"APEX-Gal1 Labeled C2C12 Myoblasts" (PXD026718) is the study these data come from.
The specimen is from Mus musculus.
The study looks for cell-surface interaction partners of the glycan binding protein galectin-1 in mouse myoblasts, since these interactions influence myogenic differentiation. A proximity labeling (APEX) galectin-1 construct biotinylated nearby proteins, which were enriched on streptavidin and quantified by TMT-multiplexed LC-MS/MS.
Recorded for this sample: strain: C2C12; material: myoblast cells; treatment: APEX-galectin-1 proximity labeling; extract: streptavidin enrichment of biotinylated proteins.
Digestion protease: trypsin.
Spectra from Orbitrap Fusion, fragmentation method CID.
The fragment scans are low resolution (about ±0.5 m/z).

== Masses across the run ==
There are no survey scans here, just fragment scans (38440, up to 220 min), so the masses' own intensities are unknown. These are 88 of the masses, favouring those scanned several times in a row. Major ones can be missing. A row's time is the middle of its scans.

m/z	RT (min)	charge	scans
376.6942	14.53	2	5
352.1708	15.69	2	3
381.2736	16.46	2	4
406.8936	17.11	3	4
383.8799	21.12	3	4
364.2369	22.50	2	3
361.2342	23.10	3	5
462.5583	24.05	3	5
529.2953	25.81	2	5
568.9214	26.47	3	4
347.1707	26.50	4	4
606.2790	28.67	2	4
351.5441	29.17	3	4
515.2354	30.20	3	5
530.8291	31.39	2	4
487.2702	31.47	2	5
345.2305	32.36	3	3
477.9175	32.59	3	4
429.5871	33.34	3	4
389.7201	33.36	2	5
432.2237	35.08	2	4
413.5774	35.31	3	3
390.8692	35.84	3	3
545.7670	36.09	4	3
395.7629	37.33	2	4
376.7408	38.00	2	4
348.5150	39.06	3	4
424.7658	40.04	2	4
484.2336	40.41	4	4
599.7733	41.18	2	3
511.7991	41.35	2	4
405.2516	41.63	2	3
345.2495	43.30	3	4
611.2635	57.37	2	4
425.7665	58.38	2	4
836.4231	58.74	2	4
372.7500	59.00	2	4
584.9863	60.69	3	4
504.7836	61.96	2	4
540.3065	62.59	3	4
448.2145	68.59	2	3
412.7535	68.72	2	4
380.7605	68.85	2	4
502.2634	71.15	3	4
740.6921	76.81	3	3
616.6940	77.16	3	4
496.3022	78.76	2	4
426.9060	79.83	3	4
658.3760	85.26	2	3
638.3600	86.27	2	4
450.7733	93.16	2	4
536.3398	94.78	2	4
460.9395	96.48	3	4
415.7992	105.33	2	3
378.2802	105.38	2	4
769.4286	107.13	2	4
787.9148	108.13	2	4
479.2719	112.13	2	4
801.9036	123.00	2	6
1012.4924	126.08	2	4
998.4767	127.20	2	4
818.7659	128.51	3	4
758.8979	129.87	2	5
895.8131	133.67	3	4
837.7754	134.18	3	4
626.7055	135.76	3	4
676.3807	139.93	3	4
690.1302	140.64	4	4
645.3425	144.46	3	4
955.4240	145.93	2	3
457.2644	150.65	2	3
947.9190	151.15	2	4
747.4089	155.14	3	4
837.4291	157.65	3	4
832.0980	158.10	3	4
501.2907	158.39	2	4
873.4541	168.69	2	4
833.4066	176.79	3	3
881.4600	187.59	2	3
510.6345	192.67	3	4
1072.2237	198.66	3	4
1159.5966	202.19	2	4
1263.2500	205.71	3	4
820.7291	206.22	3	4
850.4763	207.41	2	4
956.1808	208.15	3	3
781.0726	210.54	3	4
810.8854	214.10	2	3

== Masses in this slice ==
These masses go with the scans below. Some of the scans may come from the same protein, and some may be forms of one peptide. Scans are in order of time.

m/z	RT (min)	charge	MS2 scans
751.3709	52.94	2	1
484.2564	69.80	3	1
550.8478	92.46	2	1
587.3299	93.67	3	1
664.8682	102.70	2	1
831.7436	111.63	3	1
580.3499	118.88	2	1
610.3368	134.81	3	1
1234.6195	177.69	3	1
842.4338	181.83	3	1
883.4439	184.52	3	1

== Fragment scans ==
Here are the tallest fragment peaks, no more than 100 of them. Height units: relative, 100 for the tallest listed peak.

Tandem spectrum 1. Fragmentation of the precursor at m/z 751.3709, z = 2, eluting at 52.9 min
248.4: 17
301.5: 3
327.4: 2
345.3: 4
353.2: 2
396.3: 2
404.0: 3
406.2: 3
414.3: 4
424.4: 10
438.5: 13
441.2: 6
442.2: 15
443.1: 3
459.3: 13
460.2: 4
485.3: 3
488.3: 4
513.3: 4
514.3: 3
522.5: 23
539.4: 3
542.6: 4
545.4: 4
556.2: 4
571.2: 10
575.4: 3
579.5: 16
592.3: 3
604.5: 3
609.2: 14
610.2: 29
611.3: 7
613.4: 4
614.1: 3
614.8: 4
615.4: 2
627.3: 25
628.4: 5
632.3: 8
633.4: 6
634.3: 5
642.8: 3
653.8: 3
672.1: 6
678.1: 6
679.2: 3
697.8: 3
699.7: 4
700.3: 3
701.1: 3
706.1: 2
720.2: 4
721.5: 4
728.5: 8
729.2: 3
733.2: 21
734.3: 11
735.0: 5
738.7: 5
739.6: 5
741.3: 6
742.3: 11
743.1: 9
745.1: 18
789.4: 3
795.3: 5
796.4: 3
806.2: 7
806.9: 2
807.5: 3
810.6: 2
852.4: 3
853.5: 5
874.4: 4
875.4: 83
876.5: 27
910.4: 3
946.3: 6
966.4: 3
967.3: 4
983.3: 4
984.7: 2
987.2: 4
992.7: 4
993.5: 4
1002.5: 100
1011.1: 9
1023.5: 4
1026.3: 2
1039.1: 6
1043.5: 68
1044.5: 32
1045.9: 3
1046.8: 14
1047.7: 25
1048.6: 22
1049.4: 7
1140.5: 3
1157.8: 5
Sequences that fit:
1. GTDANPAPGSK(+229.16)EE: confident, 99%
From: Extracellular matrix protein 1 (Ecm1, Q61508)
Peak assignments: b4 345.3, y6++ 438.5, b5-H2O 441.2, b5-NH3 442.2, b5-NH3 iso1 443.1, b5 459.3, b5 iso1 460.2, y8++ 522.5, b6 556.2, y9++ 579.5, b7-H2O 609.2, b7-NH3 610.2, b7-NH3 iso1 611.3, b7 627.3, b7 iso1 628.4, y4 721.5, precursor-H2O++ 742.3, y6 875.4, y6 iso1 876.5, y8 1043.5, y8 iso1 1044.5

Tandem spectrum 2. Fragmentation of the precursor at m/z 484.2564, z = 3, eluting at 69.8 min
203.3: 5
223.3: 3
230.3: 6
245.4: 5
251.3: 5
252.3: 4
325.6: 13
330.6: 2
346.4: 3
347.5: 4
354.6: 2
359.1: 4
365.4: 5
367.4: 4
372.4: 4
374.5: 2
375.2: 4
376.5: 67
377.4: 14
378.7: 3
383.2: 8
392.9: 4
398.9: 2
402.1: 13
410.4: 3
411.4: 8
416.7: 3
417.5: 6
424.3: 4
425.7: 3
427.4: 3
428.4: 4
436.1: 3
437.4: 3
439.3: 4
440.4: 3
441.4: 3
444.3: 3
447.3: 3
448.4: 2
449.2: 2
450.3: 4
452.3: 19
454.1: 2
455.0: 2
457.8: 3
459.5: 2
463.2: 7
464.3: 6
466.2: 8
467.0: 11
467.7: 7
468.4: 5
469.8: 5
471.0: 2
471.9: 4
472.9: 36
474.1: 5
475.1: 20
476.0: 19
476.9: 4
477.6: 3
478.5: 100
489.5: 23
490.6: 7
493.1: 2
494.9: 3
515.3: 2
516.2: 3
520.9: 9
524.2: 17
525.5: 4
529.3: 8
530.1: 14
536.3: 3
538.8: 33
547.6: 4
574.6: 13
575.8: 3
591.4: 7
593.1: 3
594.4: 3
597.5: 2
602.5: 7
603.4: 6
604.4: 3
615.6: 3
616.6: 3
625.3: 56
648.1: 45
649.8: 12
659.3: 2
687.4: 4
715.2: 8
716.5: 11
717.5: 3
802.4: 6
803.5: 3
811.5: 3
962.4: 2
Sequences that fit:
1. SDTNRLDC(+57.02)LK(+229.16): fairly confident, 90%
From: Extracellular matrix protein 1 (Ecm1, Q61508)
Peak assignments: b2 203.3, y3++ 325.6, y1 376.5, y1 iso1 377.4, b7++ 402.1, b8-H2O++ 472.9, precursor-H2O+++ 478.5, y2 489.5, y2 iso1 490.6, y7++ or b5 574.6, y8++ 625.3, y3 649.8

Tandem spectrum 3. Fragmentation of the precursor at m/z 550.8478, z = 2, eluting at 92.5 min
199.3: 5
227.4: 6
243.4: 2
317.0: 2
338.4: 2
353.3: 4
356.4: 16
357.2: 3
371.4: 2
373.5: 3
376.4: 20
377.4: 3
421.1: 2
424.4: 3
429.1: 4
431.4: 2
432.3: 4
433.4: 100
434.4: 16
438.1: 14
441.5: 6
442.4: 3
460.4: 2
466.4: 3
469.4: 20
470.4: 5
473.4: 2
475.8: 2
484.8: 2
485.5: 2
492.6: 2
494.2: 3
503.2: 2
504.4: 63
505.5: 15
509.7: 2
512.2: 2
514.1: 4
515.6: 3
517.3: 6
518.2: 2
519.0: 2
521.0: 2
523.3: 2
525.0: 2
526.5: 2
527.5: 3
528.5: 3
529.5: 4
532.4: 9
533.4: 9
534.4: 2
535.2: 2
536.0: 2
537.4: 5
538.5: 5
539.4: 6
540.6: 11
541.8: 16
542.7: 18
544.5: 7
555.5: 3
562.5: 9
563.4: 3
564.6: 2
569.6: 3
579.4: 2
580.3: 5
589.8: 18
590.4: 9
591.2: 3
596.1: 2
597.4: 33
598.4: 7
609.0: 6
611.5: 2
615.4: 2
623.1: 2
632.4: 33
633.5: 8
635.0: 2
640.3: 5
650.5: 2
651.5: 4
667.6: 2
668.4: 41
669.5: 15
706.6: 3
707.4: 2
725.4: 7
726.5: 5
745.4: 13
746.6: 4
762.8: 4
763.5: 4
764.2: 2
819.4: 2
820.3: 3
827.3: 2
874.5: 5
Sequences that fit:
1. LLELQAGK(+229.16): confident, 99%
From: Glucosidase 2 subunit beta (Prkcsh, O08795)
Peak assignments: b3 356.4, b3 iso1 357.2, y1 376.4, y1 iso1 377.4, y2 433.4, y2 iso1 434.4, y6++ 438.1, b4 469.4, b4 iso1 470.4, y3 504.4, y3 iso1 505.5, precursor-H2O++ 541.8, b5-NH3 580.3, b5 597.4, b5 iso1 598.4, y4-NH3 615.4, y4 632.4, y4 iso1 633.5, b6-H2O 650.5, b6 668.4, b6 iso1 669.5, b7 725.4, y5 745.4, y5 iso1 746.6, y6 874.5

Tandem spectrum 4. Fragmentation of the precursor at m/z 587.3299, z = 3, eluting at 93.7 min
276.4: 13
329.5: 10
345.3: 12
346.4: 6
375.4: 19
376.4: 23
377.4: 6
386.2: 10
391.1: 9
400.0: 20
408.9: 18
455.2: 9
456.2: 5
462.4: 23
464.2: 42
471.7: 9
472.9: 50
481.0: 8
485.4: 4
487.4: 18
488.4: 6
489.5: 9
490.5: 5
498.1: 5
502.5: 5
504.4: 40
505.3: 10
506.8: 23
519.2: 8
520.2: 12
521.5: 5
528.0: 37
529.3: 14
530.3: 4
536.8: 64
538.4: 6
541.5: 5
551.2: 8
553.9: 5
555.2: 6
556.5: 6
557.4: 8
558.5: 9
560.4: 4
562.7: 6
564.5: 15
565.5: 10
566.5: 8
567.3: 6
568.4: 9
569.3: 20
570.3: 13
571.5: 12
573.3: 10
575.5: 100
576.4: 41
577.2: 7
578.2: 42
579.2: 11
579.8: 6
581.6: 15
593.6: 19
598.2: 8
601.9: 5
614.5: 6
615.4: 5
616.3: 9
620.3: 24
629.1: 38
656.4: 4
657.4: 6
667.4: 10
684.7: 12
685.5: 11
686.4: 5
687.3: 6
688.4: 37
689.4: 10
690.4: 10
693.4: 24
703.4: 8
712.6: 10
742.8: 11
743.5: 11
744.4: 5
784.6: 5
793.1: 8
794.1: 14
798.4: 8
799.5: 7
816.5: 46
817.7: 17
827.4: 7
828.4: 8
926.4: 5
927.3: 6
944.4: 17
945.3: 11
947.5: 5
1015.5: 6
Sequences that fit:
1. EK(+229.16)ESLQQLAEVTR: confident, 99%
From: Glucosidase 2 subunit beta (Prkcsh, O08795)
Peak assignments: y3 375.4, y7++ or b5++ 408.9, y8++ or b6++ 472.9, b2 487.4, b2 iso1 488.4, y4 504.4, y4 iso1 505.3, b7-H2O++ 528.0, y9++ 529.3, b7++ 536.8, y5-H2O 557.4, y5 575.5, y5 iso1 576.4, precursor-H2O+++ 581.6, b8++ 593.6, b3 616.3, b9++ 629.1, y6 688.4, y6 iso1 689.4, b10++ 693.4, b4 703.4, b5-H2O or y7-H2O 798.4, y7 or b5 816.5, y8 or b6 944.4

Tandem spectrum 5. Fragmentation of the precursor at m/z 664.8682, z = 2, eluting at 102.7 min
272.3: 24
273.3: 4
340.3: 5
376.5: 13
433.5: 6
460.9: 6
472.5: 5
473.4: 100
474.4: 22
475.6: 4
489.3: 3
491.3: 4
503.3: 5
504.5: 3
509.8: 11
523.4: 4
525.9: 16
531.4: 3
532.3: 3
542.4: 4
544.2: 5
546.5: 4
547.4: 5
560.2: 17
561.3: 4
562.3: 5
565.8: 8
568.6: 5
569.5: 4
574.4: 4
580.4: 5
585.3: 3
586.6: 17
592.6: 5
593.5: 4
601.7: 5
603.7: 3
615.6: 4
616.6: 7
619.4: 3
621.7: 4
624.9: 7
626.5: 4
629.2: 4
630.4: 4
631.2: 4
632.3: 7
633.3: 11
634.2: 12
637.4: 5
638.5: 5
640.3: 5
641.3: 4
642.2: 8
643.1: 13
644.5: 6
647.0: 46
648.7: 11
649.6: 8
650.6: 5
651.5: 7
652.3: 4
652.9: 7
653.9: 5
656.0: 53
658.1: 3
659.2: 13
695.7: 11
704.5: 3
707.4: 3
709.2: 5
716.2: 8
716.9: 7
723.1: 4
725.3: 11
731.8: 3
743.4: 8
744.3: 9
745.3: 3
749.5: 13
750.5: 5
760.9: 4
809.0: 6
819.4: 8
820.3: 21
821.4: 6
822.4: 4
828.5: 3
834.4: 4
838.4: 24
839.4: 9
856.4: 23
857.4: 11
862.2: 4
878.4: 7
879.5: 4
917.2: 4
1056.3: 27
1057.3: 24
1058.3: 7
Sequences that fit:
1. TYSVEYLPK(+229.16): confident, 99%
From: Filamin-B (Flnb, Q80X90)
Peak assignments: y1 376.5, y2 473.4, y2 iso1 474.4, b5-H2O 562.3, b5 580.4, y3 586.6, precursor-H2O++ 656.0, b6-H2O 725.3, b6 743.4, y4 749.5, y4 iso1 750.5, b7-H2O 838.4, b7-H2O iso1 839.4, b7 856.4, b7 iso1 857.4

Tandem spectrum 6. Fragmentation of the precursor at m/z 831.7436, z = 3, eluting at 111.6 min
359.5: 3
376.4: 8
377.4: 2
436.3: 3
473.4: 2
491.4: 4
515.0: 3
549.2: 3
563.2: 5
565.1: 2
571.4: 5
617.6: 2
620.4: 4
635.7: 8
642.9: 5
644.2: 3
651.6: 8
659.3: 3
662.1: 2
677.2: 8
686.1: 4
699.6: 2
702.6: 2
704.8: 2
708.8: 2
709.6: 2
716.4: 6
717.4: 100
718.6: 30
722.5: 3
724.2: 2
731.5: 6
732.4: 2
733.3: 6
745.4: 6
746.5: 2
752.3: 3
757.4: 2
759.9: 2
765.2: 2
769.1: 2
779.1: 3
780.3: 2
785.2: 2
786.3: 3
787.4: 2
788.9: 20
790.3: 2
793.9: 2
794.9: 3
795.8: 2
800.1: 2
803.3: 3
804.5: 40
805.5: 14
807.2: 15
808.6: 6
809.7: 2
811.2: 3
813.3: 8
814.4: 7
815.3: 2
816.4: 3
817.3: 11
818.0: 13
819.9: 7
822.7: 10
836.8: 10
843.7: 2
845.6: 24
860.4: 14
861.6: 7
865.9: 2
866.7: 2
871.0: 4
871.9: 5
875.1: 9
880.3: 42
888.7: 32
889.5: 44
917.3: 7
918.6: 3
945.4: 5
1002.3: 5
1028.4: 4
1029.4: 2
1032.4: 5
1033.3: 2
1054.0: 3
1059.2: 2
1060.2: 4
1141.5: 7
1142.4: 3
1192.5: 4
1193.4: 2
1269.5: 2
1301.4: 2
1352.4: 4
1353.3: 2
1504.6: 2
Sequences that fit:
1. NSWK(+229.16)DPALC(+57.02)C(+57.02)DLSPEDK(+229.16): confident, 99%
From: Extracellular matrix protein 1 (Ecm1, Q61508)
Peak assignments: y1 376.4, y1 iso1 377.4, y2 491.4, b8++ 571.4, y3 620.4, b9++ 651.6, y9++ 677.2, y4 717.4, y4 iso1 718.6, b10++ 731.5, y10++ 733.3, b4 745.4, b4 iso1 746.5, b11++ 788.9, y5 804.5, y5 iso1 805.5, y12++ 817.3, b12-H2O++ or b12-NH3++ 836.8, b12++ 845.6, b5 860.4, y13++ 875.1, b13-H2O++ or b13-NH3++ 880.3, b13++ 888.7

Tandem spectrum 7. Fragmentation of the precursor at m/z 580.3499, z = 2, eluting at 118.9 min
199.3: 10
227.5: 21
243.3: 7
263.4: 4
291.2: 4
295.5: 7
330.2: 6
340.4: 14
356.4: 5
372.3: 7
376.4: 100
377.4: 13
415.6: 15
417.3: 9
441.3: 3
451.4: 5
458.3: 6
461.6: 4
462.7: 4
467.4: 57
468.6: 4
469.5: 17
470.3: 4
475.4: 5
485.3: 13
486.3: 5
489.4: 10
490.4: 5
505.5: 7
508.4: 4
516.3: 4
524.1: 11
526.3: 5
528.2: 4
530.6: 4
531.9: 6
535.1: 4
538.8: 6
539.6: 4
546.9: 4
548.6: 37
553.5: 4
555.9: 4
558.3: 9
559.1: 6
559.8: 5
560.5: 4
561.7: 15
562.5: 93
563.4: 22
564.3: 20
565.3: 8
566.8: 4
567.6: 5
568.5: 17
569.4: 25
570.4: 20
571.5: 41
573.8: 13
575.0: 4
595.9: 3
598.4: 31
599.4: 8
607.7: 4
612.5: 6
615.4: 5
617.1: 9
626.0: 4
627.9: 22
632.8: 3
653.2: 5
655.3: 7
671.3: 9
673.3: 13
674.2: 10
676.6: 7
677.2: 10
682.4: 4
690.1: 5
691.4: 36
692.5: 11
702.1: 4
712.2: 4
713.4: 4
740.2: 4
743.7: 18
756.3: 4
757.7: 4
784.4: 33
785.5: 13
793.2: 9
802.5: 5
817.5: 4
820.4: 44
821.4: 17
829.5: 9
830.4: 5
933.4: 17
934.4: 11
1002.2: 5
Sequences that fit:
1. ILIEEWK(+229.16): confident, 99%
From: Glucosidase 2 subunit beta (Prkcsh, O08795)
Peak assignments: a2 199.3, b2 227.5, b3 340.4, y1 376.4, y1 iso1 377.4, b4-H2O 451.4, y5++ 467.4, b4 469.5, b4 iso1 470.3, y6++ 524.1, y2 562.5, y2 iso1 563.4, precursor-H2O++ 571.5, b5 598.4, b5 iso1 599.4, y3 691.4, y3 iso1 692.5, b6 784.4, b6 iso1 785.5, y4-H2O 802.5, y4 820.4, y4 iso1 821.4, y5 933.4, y5 iso1 934.4

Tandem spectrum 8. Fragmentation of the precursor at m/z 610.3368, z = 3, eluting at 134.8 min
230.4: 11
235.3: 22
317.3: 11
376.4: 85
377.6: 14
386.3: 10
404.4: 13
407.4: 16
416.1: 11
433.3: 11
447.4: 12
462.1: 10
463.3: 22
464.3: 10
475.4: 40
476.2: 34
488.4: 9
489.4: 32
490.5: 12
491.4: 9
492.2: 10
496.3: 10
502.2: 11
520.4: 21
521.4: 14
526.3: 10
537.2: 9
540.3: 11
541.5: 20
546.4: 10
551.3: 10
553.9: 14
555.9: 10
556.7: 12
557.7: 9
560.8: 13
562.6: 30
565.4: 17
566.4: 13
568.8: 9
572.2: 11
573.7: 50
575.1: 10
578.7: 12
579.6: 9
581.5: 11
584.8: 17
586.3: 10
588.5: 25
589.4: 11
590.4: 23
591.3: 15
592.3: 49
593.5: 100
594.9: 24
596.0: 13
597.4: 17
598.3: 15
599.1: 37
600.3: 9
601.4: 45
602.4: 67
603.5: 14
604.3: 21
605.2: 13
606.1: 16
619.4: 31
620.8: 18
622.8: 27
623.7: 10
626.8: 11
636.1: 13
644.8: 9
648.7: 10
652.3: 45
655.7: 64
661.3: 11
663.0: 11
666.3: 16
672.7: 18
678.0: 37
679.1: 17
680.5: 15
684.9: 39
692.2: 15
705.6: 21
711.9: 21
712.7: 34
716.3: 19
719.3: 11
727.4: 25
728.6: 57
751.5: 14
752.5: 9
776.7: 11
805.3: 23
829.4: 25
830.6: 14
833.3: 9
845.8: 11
Sequences that fit:
1. YGGELVPHFPAWVK(+229.16): confident, 99%
From: Filamin-B (Flnb, Q80X90)
Peak assignments: y1 376.4, y1 iso1 377.6, b4 407.4, y2 475.4, b5 520.4, b6-H2O 601.4, y8++ 606.1, b6 619.4, y9++ 655.7, b12++ 678.0, b7 716.3, y11++ 776.7, y12++ 805.3

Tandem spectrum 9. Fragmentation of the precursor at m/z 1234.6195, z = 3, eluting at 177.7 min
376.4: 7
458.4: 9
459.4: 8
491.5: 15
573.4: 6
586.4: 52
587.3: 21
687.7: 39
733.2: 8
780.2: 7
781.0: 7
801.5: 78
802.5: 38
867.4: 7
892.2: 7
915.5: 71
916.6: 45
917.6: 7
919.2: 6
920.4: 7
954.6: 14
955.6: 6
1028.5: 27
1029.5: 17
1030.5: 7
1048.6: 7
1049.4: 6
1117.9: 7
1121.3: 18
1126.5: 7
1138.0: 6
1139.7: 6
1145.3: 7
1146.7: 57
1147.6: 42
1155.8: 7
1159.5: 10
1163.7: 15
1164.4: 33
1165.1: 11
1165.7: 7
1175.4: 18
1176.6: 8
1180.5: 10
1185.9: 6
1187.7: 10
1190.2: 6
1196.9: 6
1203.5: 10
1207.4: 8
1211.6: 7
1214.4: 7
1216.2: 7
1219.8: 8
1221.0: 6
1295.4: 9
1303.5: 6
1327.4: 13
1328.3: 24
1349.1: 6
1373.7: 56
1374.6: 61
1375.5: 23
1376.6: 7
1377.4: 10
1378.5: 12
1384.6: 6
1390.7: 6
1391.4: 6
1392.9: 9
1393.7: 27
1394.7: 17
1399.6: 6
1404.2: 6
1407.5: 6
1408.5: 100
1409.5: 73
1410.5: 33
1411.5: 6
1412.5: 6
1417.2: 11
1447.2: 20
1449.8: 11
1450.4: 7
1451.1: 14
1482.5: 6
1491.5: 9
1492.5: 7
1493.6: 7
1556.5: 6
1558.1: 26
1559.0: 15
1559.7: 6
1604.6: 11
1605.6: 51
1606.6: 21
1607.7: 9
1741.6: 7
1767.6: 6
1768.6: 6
Sequences that fit:
1. (+229.16)-EVQPPSSPEDIPVYEEDWPTFLN(+0.98)PNVDK(+229.16) as its M+1 isotope: tentative, 45%
2. (+229.16)-EVQPPSSPEDIPVYEEDWPTFLNPNVDK(+229.16) as its M+2 isotope: doubtful, 25%
3. (+229.16)-EVQPPSSPEDIPVYEEDWPTFLNPN(+0.98)VDK(+229.16) as its M+1 isotope: doubtful, 20%
From: Extracellular matrix protein 1 (Ecm1, Q61508)
Peak assignments (best match): y1 376.4, b2 458.4, y2 491.5, y3-NH3 573.4, b3 586.4, b3 iso1 587.3, y10++ 687.7, y11++ 781.0, y5 801.5, y5 iso1 802.5, b6 867.4, y6 916.6, y6 iso1 917.6, b7 954.6, b7 iso1 955.6, y7 1029.5, y7 iso1 1030.5, y17-H2O++ 1138.0, y8-NH3 1159.5, b9-NH3 1163.7, b18++ 1164.4, b9 1180.5, y18++ or b19-H2O++ 1203.5, y21++ or y10 1374.6, b11-H2O 1390.7, b23++ 1451.1, y25++ 1558.1, b26++ 1605.6

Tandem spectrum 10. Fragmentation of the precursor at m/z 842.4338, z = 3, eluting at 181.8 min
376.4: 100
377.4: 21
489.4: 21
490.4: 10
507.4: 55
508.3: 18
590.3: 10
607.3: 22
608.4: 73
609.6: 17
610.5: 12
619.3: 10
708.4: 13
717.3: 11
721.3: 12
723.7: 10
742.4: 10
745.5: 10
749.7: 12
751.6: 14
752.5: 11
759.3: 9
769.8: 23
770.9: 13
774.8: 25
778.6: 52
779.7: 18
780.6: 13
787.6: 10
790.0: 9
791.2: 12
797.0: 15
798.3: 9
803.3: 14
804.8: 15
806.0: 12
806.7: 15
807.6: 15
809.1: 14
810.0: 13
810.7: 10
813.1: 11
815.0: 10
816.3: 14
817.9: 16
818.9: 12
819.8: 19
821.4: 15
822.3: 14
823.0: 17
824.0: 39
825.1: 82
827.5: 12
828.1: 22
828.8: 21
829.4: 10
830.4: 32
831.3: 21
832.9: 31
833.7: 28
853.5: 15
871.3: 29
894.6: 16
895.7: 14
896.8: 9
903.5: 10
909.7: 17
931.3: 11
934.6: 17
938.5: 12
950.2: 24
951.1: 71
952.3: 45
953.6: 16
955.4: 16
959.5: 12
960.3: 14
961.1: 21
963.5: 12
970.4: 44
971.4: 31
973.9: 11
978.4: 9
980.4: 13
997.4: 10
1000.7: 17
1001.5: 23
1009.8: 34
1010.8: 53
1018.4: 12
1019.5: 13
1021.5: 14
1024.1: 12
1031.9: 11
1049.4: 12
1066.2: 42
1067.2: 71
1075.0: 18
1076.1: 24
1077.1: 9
Sequences that fit:
1. DGTYAVTYVPLTAGMYTLTMK(+229.16): confident, 99%
From: Filamin-B (Flnb, Q80X90)
Peak assignments: y1 376.4, y1 iso1 377.4, y2 507.4, b6 607.3, y3 608.4, y3 iso1 609.6, b7 708.4, y12++ 778.6, y13++ 828.1, b8 871.3, y14++ 909.7, y15++ 960.3, b9 970.4, b9 iso1 971.4, y16++ 1009.8

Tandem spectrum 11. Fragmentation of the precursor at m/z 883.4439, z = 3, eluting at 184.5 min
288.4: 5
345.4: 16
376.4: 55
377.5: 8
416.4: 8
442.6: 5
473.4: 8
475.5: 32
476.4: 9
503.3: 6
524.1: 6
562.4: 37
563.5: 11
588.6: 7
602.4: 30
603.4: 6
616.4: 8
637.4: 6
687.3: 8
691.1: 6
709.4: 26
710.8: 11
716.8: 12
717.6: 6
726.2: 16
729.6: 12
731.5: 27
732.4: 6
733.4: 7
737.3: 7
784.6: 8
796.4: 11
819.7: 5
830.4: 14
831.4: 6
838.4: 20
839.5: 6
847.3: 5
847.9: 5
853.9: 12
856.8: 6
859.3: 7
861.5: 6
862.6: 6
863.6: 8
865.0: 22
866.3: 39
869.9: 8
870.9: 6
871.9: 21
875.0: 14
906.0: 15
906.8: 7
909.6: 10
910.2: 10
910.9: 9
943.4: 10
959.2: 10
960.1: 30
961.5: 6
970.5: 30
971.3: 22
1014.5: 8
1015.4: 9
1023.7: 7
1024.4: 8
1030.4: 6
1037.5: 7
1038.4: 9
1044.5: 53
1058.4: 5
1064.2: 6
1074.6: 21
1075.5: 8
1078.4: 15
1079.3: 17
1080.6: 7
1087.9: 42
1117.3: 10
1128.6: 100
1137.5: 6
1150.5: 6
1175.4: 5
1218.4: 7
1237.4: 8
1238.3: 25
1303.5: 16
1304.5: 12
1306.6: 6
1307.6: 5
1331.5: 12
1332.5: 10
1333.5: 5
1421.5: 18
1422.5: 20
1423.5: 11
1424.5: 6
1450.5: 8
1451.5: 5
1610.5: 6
Sequences that fit:
1. (+229.16)-LVWEDAMTQFC(+57.02)EAEFSVK(+229.16): confident, 99%
From: Extracellular matrix protein 1 (Ecm1, Q61508)
Peak assignments: y1 376.4, y1 iso1 377.5, y2 475.5, y2 iso1 476.4, y3 562.4, y3 iso1 563.5, y4 709.4, b10++ 726.2, y5 838.4, y5 iso1 839.5, b12-H2O++ 861.5, b13++ 906.0, y6 909.6, b6 943.4, b14-H2O++ 961.5, b14++ 970.5, y7 1038.4, b15++ 1044.5, b7 1074.6, b7 iso1 1075.5, b16-H2O++ 1078.4, b16++ 1087.9, b9 1303.5, b9 iso1 1304.5, b10 1450.5, b10 iso1 1451.5

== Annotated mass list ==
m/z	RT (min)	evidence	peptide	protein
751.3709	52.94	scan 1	GTDANPAPGSK(+229.16)EE	Ecm1
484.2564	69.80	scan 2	SDTNRLDC(+57.02)LK(+229.16)	Ecm1
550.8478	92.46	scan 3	LLELQAGK(+229.16)	Prkcsh
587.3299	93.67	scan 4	EK(+229.16)ESLQQLAEVTR	Prkcsh
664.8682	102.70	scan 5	TYSVEYLPK(+229.16)	Flnb
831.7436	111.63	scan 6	NSWK(+229.16)DPALC(+57.02)C(+57.02)DLSPEDK(+229.16)	Ecm1
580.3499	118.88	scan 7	ILIEEWK(+229.16)	Prkcsh
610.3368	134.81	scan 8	YGGELVPHFPAWVK(+229.16)	Flnb
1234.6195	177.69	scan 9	(+229.16)-EVQPPSSPEDIPVYEEDWPTFLN(+0.98)PNVDK(+229.16) as its M+1 isotope (uncertain)	Ecm1
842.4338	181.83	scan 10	DGTYAVTYVPLTAGMYTLTMK(+229.16)	Flnb
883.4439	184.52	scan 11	(+229.16)-LVWEDAMTQFC(+57.02)EAEFSVK(+229.16)	Ecm1

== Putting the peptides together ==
- Scans 1, 2, 6, 9 and 11: 5 peptides of Extracellular matrix protein 1 (Ecm1, Q61508). These scans cover residues 79-106, 244-271, 497-513 and 547-559 of its 559 residues.
- Scans 3, 4 and 7: 3 peptides of Glucosidase 2 subunit beta (Prkcsh, O08795). These scans cover residues 123-135, 143-149 and 159-166 of its 521 residues.
- Scans 5, 8 and 10: 3 peptides of Filamin-B (Flnb, Q80X90). These scans cover residues 314-322 and 1187-1221 of its 2602 residues.